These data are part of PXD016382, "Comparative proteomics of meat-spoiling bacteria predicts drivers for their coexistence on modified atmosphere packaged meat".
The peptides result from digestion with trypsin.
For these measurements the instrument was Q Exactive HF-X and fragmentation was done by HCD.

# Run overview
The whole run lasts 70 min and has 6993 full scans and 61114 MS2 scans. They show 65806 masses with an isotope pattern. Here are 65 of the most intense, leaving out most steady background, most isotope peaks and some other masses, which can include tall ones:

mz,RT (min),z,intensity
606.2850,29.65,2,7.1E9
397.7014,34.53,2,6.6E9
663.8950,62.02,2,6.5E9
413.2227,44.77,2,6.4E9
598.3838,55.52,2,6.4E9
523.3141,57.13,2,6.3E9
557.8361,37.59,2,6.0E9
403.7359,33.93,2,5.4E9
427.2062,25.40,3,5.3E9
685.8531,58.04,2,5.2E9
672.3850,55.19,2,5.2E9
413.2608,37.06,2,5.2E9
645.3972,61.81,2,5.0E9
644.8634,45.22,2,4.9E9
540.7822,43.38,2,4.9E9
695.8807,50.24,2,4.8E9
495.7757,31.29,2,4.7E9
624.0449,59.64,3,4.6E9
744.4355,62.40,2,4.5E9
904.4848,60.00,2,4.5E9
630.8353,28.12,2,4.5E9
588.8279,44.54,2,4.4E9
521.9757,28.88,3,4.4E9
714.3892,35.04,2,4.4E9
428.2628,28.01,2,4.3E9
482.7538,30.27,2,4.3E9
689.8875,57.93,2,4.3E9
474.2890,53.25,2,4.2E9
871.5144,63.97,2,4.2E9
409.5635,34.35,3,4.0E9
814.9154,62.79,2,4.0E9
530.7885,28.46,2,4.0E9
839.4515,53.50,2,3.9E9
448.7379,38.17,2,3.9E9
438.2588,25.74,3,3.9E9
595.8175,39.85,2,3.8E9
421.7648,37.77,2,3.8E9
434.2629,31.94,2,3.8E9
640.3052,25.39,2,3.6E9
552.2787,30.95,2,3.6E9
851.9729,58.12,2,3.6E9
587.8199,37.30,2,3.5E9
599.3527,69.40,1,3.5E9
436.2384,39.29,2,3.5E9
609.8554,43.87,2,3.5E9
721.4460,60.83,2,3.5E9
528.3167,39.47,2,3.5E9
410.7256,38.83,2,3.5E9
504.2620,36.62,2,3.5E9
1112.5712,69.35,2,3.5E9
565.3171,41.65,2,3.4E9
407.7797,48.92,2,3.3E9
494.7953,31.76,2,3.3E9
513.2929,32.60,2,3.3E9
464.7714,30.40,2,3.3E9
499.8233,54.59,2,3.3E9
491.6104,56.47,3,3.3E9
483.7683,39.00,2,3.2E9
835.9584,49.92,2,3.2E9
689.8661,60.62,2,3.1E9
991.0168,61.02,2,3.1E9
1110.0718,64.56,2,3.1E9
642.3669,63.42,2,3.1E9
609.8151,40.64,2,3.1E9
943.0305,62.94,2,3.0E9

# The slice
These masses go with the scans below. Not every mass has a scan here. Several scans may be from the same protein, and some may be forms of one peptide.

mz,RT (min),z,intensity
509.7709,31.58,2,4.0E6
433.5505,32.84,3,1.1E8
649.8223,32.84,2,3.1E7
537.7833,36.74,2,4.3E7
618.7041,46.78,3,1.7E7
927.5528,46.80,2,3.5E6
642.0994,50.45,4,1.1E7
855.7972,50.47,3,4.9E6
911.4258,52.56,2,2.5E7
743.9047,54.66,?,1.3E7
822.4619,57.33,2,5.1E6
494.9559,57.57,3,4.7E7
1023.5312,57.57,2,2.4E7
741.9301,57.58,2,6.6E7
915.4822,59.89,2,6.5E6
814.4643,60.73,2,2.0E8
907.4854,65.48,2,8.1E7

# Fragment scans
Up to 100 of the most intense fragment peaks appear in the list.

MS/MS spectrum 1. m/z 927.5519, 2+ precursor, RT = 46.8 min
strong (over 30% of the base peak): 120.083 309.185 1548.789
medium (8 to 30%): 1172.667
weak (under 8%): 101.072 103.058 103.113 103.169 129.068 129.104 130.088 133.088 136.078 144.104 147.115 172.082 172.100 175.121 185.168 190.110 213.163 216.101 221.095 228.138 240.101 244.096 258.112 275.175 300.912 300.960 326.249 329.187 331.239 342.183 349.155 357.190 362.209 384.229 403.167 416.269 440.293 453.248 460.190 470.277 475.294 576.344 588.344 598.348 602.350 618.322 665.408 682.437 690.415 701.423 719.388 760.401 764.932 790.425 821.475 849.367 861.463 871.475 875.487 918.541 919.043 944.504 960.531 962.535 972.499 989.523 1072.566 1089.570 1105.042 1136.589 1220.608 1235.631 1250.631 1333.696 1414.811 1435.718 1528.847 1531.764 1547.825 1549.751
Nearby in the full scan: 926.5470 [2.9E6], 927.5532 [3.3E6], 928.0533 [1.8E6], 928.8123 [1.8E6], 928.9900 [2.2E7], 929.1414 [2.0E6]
Best match: LVINGGKPLSGELTISGAK (prob. 90%)
Annotated peaks:
ion	m/z
y1-H2O	129.104
y1-NH3	130.088
y1	147.115
a2	185.168
b2	213.163
y3	275.175
b3	326.249
y4	362.209
b4	440.293
y5	475.294
y6	576.344
b7-NH3	665.408
b7	682.437
b14 2+	690.415
y16 2+	764.932
y17 2+	821.475
prec-H2O 2+	918.541
prec-NH3 2+	919.043
y10	962.535
y12	1172.667
y15	1414.811
y16	1528.847
Looks chimeric with: EQYGQNFQAAMGAEAIK (2+), giving b2 258.112, y3 331.239, y6 588.344, y7 719.388, y8 790.425, y9 861.463, y10 989.523, y11 1136.589, y12 1250.631, y14 1435.718

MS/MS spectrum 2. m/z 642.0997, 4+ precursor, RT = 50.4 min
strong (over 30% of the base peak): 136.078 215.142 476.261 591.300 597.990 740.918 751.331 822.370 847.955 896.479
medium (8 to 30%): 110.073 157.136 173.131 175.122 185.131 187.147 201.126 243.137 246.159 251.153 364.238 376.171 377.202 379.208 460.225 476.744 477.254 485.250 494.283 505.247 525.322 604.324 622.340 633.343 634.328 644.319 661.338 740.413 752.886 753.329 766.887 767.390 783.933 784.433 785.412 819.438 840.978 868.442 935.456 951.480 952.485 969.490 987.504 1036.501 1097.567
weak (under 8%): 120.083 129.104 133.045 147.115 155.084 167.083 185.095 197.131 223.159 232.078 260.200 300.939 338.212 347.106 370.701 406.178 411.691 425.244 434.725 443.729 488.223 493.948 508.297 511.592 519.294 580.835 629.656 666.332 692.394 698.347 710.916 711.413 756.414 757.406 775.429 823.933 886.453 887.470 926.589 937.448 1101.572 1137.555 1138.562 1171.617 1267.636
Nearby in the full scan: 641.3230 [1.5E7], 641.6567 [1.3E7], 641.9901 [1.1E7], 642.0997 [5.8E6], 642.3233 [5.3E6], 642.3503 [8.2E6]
Best match: YGQGVVGLPGGC[+57.0215]FLGPRPIDQHIK (prob. 99%)
Annotated peaks:
ion	m/z
H immonium	110.073
F immonium	120.083
y1-H2O	129.104
C(cam) immonium	133.045
Y immonium	136.078
y1	147.115
y2	260.200
b4	406.178
a5	477.254
b5-NH3	488.223
b5	505.247
y4-NH3	508.297
y4	525.322
y10 2+	580.835
int PIDQH	591.300
y16 3+	597.990
b6	604.324
y5-H2O	622.340
a7	633.343
b7-NH3	644.319
b7	661.338
y12 2+	710.916
y12 2+ isotope	711.413
b8-H2O	756.414
b8-NH3	757.406
y14 2+	819.438
y15 2+	847.955
y16-H2O 2+	887.470
y16 2+	896.479

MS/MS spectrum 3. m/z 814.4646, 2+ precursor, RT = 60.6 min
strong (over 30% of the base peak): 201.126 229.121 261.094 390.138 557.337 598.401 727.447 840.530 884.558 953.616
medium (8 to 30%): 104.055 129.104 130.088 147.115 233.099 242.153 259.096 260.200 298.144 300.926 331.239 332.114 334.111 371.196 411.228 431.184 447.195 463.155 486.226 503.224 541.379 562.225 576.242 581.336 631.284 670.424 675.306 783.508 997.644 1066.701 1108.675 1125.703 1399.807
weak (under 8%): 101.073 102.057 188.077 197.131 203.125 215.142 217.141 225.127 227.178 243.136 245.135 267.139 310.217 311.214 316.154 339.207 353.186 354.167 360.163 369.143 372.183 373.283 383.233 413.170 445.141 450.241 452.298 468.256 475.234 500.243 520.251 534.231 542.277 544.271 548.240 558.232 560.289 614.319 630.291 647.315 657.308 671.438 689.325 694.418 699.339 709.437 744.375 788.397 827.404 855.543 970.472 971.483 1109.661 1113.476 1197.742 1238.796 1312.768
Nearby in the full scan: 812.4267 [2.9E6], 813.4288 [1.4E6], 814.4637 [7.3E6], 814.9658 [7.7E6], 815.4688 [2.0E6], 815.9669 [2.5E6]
Best match: VESDMILLEGPAILK (prob. 99%)
Annotated peaks:
ion	m/z
E immonium	102.057
M immonium	104.055
y1-H2O	129.104
y1-NH3	130.088
y1	147.115
a2	201.126
b2	229.121
y2	260.200
b3-H2O	298.144
b3	316.154
int ESD	332.114
int SDM	334.111
int GPAI	339.207
int DMI	360.163
y3	373.283
b4-H2O	413.170
b4	431.184
int SDMI	447.195
int ESDM	463.155
a5	534.231
y5	541.379
b5	562.225
y6	598.401
a6	647.315
b6	675.306
y7-H2O	709.437
y7	727.447
b7	788.397
y8	840.530
y9	953.616
y10	1066.701
y11	1197.742
y12	1312.768
y13	1399.807

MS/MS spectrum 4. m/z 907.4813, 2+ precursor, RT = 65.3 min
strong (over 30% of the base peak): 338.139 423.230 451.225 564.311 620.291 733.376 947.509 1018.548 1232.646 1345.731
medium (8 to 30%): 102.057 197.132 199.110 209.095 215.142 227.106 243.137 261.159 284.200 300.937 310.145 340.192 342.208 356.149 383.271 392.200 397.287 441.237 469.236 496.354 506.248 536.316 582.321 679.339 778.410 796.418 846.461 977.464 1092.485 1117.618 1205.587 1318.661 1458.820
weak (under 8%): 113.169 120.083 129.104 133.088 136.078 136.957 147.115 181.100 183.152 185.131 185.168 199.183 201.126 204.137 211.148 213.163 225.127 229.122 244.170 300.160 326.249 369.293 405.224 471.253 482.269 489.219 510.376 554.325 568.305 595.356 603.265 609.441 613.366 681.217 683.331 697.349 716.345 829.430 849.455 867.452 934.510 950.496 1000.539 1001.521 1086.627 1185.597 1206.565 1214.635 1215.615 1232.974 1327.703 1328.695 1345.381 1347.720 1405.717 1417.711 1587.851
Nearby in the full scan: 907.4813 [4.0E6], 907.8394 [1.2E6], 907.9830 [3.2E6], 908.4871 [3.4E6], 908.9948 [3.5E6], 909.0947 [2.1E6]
Best match: EPEIIDVATLLNNMGGK (prob. 99%)
Annotated peaks:
ion	m/z
a1	102.057
y1-H2O	129.104
y1	147.115
int TL-H2O	197.132
a2	199.110
int ID-CO	201.126
y2	204.137
b2-H2O	209.095
int TL	215.142
int EI-H2O	225.127
b2	227.106
int ID	229.122
int EI	243.137
y3	261.159
b3-H2O	338.139
int PEI	340.192
int IID	342.208
b3	356.149
y4	392.200
a4	441.237
b4-H2O	451.225
b4	469.236
int EIID	471.253
y5-NH3	489.219
y5	506.248
a5	554.325
b5-H2O	564.311
int PEIID	568.305
b5	582.321
y6-NH3	603.265
y6	620.291
b6-H2O	679.339
b6	697.349
y7-NH3	716.345
y7	733.376
b7-H2O	778.410
b7	796.418
y8-NH3	829.430
y8	846.461
b8	867.452
y9	947.509
b9-H2O	950.496
y10-H2O	1000.539
y10-NH3	1001.521
y10	1018.548
y11	1117.618
y12-H2O	1214.635
y12-NH3	1215.615
y12	1232.646
y13-NH3	1328.695
y13	1345.731
y14	1458.820
y15	1587.851

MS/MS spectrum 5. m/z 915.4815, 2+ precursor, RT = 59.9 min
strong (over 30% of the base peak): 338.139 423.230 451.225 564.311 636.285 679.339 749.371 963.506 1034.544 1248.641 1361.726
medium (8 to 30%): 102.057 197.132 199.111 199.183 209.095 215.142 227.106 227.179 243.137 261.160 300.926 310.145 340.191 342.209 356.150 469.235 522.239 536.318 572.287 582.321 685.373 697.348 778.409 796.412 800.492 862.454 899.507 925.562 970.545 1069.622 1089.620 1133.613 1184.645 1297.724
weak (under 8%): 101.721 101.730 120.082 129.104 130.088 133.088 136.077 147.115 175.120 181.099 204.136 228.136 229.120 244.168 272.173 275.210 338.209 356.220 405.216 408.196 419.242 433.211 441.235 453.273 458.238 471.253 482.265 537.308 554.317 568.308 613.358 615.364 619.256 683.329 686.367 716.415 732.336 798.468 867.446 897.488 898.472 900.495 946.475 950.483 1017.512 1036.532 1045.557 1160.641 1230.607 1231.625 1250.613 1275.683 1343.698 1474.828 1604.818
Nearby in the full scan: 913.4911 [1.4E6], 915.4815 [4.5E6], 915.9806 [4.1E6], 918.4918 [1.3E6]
Relative to scan 4, the neutral mass is about 16.00 Da heavier. Shared peaks include that scan's b3, b4, b5, b6, b7, y1, y2 and y3. Shifted by that mass: that scan's y4 to 408.196, y5 to 522.239, y6 to 636.285, y7 to 749.371, y8 to 862.454.
Best match: EPEIIDVATLLNNM[+15.9949]GGK (prob. 99%)
Annotated peaks:
ion	m/z
a1	102.057
y1-H2O	129.104
y1-NH3	130.088
y1	147.115
int TL-H2O	197.132
a2	199.111
y2	204.136
b2-H2O	209.095
int TL	215.142
b2	227.106
int LN	228.136
int ID	229.120
int EI	243.137
y3	261.160
b3-H2O	338.139
int EII-H2O	338.209
int PEI	340.191
int IID	342.209
b3	356.150
int EII	356.220
y4	408.196
b4-H2O	451.225
int PEII	453.273
b4	469.235
int EIID	471.253
y5	522.239
b5-H2O	564.311
int PEIID	568.308
y6-CH4SO	572.287
b5	582.321
y6-NH3	619.256
y6	636.285
b6-H2O	679.339
y7-CH4SO	685.373
b6	697.348
y7-NH3	732.336
y7	749.371
b7-H2O	778.409
b7	796.412
y8	862.454
y9-CH4SO	899.507
y9-NH3	946.475
y9	963.506
y10-CH4SO	970.545
y10-NH3	1017.512
y10	1034.544
y11	1133.613
y12-CH4SO	1184.645
y12-NH3	1231.625
y12	1248.641
y13-CH4SO	1297.724
y13	1361.726
Looks chimeric with: LLVETDAPYLTPVPFR (2+), giving y1 175.120, b2 227.179, y3 419.242, y5 615.364, y6 716.415, y9 1089.620, y11 1275.683

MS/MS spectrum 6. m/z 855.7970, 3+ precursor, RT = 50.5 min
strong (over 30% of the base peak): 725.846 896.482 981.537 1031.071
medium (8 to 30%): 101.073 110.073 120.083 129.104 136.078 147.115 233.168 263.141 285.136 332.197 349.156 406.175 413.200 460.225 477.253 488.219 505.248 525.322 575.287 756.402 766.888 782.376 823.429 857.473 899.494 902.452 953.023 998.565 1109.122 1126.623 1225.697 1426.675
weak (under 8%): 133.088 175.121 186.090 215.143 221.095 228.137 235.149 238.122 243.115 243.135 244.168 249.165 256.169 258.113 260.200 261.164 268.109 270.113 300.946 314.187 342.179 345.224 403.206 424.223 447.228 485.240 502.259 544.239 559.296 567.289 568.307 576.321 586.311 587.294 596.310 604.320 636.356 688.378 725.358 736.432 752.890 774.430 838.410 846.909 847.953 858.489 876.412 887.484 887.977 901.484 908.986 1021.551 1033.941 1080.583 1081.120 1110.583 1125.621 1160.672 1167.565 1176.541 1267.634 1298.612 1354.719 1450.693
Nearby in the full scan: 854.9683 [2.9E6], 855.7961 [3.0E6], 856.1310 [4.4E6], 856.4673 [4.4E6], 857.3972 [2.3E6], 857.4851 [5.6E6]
Same neutral mass as scan 2, at another charge and at about the same time. Shared peaks include scan 2's b4, b5, b6, y1, y2, y4, y15 2+ and y16 2+.
Best match: YGQGVVGLPGGC[+57.0215]FLGPRPIDQHIK (prob. 99%)
Annotated peaks:
ion	m/z
Q immonium	101.073
H immonium	110.073
F immonium	120.083
y1-H2O	129.104
Y immonium	136.078
y1	147.115
b2	221.095
int GVV	256.169
y2	260.200
int GQGV	342.179
b3	349.156
b4	406.175
a5	477.253
b5-NH3	488.219
b5	505.248
y4	525.322
a6	576.321
b6-H2O	586.311
b6-NH3	587.294
b6	604.320
b8	774.430
y15 2+	847.953
y16-H2O 2+	887.484
y16-NH3 2+	887.977
y16 2+	896.482
y17 2+	953.023
y18 2+	981.537
y19 2+	1031.071
y21 2+	1109.122
y10	1160.672

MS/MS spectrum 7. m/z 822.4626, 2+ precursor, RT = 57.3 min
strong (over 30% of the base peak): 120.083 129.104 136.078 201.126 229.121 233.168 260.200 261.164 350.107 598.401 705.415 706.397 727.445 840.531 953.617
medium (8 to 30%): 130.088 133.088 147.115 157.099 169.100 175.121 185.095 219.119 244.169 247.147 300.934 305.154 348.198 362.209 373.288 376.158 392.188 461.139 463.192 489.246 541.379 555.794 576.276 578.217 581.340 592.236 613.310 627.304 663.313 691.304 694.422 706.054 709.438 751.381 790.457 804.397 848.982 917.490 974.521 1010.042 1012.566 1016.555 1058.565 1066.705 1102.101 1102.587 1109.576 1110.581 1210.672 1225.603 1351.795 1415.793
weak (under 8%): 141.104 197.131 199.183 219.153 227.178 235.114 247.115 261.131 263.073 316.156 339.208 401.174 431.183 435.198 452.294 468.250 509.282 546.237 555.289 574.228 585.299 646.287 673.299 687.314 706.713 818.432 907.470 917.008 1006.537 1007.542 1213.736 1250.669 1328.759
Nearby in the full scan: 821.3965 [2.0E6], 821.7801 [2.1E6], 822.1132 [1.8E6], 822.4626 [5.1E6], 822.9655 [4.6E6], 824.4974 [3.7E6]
Compared with scan 3, this peptide measures about 16.00 Da heavier. Recurring here: that scan's y2, y3, y5, y6, y7, y8, y9 and y10. Moved by the same mass: that scan's b5 to 578.217, b6 to 691.304, b7 to 804.397, y11 to 1213.736, y12 to 1328.759.
Best match: VESDM[+15.9949]ILLEGPAILK (prob. 99%)
Annotated peaks:
ion	m/z
y1-H2O	129.104
y1-NH3	130.088
y1	147.115
a2	201.126
b2	229.121
y2	260.200
b3	316.156
int GPAI	339.208
int SDM[+15.9949]	350.107
y3	373.288
int DM[+15.9949]I	376.158
b4	431.183
int SDM[+15.9949]I	463.192
int DM[+15.9949]IL	489.246
y5	541.379
b5	578.217
y6	598.401
b6-CH4SO	627.304
a6	663.313
b6-H2O	673.299
b6	691.304
y7-H2O	709.438
y7	727.445
prec-CH4SO 2+	790.457
b7	804.397
y8	840.531
y9	953.617
y10	1066.705
y11	1213.736
y12	1328.759
y13-CH4SO	1351.795
y13	1415.793

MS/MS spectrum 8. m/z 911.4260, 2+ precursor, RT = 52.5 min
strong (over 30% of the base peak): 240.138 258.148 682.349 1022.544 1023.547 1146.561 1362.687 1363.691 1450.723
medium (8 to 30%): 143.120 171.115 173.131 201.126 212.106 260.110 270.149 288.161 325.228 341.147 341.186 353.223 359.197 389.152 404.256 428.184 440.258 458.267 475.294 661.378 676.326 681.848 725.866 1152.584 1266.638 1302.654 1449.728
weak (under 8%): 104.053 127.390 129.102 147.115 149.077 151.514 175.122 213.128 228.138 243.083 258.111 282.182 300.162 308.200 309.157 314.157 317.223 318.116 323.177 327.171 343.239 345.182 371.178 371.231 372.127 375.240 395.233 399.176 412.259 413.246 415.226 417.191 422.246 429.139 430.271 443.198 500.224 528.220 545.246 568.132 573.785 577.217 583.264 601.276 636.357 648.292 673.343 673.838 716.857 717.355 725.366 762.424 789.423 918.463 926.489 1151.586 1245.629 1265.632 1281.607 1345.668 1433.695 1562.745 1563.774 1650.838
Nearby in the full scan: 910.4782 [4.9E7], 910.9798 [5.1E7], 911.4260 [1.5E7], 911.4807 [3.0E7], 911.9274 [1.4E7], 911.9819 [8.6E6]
Best match: MQEMGVPMEIGEDSIR (prob. 99%)
Annotated peaks:
ion	m/z
M immonium	104.053
y1	175.122
b2-NH3	243.083
b2	260.110
b3-NH3	372.127
y3	375.240
b3	389.152
y10 2+	573.785
b5	577.217
y6	676.326
y13 2+	717.355
y7	789.423
y8	918.463
y10	1146.561
y11	1245.629
y12	1302.654
y13	1433.695
y14	1562.745
Looks chimeric with: AVSLSPNEPYTWASGIK (2+), giving y1 147.115, b2 171.115, b3 258.148, y3 317.223, b4 371.231, y4 404.256, b5 458.267, y5 475.294, y6 661.378, y7 762.424, y9 1022.544, y10 1151.586, y11 1265.632, b12 1345.668, y12 1362.687, y13 1449.728

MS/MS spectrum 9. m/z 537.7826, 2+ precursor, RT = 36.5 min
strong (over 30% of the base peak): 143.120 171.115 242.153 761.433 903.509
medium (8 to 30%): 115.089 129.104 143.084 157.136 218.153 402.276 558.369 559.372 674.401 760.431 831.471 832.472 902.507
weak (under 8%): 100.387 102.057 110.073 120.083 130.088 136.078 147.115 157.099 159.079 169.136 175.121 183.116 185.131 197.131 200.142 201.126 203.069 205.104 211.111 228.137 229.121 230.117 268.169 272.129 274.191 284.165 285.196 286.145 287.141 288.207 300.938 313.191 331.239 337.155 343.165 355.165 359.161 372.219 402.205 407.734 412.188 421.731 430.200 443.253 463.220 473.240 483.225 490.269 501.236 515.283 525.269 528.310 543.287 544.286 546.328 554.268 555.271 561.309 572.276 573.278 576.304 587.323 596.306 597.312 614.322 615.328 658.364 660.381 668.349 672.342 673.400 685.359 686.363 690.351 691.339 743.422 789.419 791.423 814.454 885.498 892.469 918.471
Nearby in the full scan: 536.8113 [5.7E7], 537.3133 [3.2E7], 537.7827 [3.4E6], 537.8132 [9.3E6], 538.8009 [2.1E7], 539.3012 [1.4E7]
Best match: GVEVEASDLR (prob. 90%)
Annotated peaks:
ion	m/z
E immonium	102.057
a2	129.104
b2	157.099
y1	175.121
b3	286.145
y2	288.207
y4-NH3	473.240
y4	490.269
y5-NH3	544.286
y5	561.309
y6-H2O	672.342
y6	690.351
y7	789.419
y8	918.471
Looks chimeric with: GIAASDGVAIAK (2+), giving y1 147.115, b2 171.115, y2 218.153, b3 242.153, b4 313.191, y3 331.239, y4 402.276, y6 558.369, b7 572.276, y7 673.400, y8 760.431, y9 831.471, y10 902.507

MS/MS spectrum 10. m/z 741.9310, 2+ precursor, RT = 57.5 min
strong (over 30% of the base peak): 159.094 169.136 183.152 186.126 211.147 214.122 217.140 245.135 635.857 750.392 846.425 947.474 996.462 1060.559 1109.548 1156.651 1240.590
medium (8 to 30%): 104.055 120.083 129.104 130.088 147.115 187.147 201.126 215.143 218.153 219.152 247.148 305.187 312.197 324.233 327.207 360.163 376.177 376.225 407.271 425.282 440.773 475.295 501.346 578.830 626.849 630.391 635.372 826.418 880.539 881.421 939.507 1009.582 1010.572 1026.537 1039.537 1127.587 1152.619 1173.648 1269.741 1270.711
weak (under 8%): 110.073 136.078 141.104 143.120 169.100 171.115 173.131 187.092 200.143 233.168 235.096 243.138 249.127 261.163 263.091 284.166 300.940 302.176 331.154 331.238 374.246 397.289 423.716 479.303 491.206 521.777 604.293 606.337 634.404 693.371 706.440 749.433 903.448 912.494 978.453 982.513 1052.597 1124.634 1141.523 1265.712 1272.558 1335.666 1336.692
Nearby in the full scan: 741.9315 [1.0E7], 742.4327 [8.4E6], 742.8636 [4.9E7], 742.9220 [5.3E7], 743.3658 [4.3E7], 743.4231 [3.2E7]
Best match: NVIFEHLEGLIAK (prob. 99%)
Annotated peaks:
ion	m/z
H immonium	110.073
F immonium	120.083
y1-H2O	129.104
y1-NH3	130.088
y1	147.115
a2	186.126
y2-H2O	200.143
y2-NH3	201.126
b2	214.122
y2	218.153
b3	327.207
y3	331.238
y8 2+	440.773
y5	501.346
y10 2+	578.830
y6	630.391
y11 2+	635.372
y8	880.539
b8	982.513
y9	1009.582
b9	1039.537
b10	1152.619
y10	1156.651
b11	1265.712
y11	1269.741
Looks chimeric with: LMMLDMGSMVAGTK (2+), giving b2 245.135, y3 305.187, b3 376.177, y4 376.225, y5 475.295, b5 604.293, y6 606.337, y7 693.371, y8 750.392, y10 996.462, y11 1109.548, y12 1240.590

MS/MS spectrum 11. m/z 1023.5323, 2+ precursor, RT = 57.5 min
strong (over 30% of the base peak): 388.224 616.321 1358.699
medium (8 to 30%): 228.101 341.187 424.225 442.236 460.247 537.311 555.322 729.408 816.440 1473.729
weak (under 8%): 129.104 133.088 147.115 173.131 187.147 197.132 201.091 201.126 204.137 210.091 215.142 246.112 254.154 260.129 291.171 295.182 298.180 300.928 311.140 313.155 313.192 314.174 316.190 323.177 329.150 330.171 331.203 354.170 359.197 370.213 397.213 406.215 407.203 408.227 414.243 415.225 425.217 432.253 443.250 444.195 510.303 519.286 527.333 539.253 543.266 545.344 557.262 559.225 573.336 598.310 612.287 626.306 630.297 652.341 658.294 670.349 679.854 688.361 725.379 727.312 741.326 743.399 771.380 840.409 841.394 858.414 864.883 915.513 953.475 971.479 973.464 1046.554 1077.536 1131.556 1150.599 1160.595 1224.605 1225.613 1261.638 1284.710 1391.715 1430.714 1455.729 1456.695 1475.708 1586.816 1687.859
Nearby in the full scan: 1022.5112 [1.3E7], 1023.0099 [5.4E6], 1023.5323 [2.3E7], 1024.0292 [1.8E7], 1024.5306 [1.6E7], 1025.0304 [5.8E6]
Best match: GSTLTIDPTNMVSIPMPSGK (prob. 99%)
Annotated peaks:
ion	m/z
y1-H2O	129.104
y1	147.115
int SI-CO	173.131
int TL-CO	187.147
int TL-H2O	197.132
int SI	201.126
y2	204.137
int TL	215.142
b3-H2O	228.101
b3	246.112
y3	291.171
int SIP	298.180
int PTN	313.155
int TLT	316.190
int TID	330.171
a4	331.203
b4-H2O	341.187
b4	359.197
y4-H2O	370.213
y4	388.224
a5	432.253
b5-H2O	442.236
int PTNM	444.195
b5	460.247
int PTNMV	543.266
b6-H2O	555.322
b6	573.336
y6-H2O	598.310
y6	616.321
int PTNMVS	630.297
b7-H2O	670.349
y13 2+	679.854
b7	688.361
y7	729.408
y8	816.440
y9	915.513
y10	1046.554
b11	1131.556
y11	1160.595
y12	1261.638
y13	1358.699
y14-H2O	1455.729
y14-NH3	1456.695
y14	1473.729
y15	1586.816
y16	1687.859

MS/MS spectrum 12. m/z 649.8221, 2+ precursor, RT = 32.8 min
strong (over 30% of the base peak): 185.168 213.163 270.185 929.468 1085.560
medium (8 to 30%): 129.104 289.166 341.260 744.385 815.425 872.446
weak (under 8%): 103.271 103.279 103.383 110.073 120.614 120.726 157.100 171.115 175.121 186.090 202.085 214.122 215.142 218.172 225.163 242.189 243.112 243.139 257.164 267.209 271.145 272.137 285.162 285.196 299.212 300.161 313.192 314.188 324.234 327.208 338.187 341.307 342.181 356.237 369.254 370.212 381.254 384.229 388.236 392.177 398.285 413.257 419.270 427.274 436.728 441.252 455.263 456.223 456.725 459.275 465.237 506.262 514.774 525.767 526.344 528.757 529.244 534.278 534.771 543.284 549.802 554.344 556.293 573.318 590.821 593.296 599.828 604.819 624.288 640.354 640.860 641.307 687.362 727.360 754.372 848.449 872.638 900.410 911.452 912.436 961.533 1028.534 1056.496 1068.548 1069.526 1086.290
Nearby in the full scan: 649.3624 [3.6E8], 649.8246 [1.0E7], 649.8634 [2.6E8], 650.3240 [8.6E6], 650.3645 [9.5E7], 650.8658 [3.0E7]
Best match: IEGVEELHGC[+57.0215]R (prob. 85%)
Annotated peaks:
ion	m/z
H immonium	110.073
y1	175.121
a2	215.142
b2	243.139
b3	300.161
y3	392.177
y9 2+	528.757
y4	529.244
prec-NH3 2+	641.307
y7	900.410
y9	1056.496
Looks chimeric with: VIGVGGAGNNAVNR (2+), giving b2 213.163, b3 270.185, y2 289.166, b4 369.254, y3 388.236, y4 459.275, y5 573.318, y6 687.362, y7 744.385, y8 815.425, y9 872.446, y10 929.468, y11 1028.534, y12 1085.560

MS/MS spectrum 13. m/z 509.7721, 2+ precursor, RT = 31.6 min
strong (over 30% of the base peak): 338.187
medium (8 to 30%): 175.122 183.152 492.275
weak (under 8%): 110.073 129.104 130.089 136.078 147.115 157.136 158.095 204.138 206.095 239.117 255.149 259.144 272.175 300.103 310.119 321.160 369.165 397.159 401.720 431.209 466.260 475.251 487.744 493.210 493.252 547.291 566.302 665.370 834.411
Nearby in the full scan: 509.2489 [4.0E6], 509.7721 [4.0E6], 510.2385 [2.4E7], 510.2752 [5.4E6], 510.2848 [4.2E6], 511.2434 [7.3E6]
Best match: TSEEGLVGAR (prob. 60%)
Annotated peaks:
ion	m/z
y1-NH3	158.095
y1	175.122

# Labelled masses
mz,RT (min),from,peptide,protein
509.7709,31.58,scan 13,TSEEGLVGAR (uncertain),"murA, if the peptide is right"
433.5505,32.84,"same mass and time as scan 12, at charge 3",IEGVEELHGC[+57.0215]R,murA
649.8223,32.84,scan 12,IEGVEELHGC[+57.0215]R,murA
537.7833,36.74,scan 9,GVEVEASDLR,murA
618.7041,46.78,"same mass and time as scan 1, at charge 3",LVINGGKPLSGELTISGAK,murA
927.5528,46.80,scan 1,LVINGGKPLSGELTISGAK,murA
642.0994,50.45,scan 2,YGQGVVGLPGGC[+57.0215]FLGPRPIDQHIK,murA
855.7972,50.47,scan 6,YGQGVVGLPGGC[+57.0215]FLGPRPIDQHIK,murA
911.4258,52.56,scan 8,MQEMGVPMEIGEDSIR,murA
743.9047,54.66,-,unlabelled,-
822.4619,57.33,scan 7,VESDM[+15.9949]ILLEGPAILK,murA
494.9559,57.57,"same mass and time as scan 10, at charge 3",NVIFEHLEGLIAK,murA
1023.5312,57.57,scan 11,GSTLTIDPTNMVSIPMPSGK,murA
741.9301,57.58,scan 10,NVIFEHLEGLIAK,murA
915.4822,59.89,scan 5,EPEIIDVATLLNNM[+15.9949]GGK,murA
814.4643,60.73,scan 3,VESDMILLEGPAILK,murA
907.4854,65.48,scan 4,EPEIIDVATLLNNMGGK,murA

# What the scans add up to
- Scans 1, 2, 3, 4, 5, 6, 7, 8, 9, 10, 11 and 12: 9 peptides of UDP-N-acetylglucosamine 1-carboxyvinyltransferase (murA, A0AAW8RAK4). These scans cover residues 4-22, 68-87, 105-128, 190-206, 217-227, 255-283 and 348-372 of its 421 residues. Scan 13 may belong here too.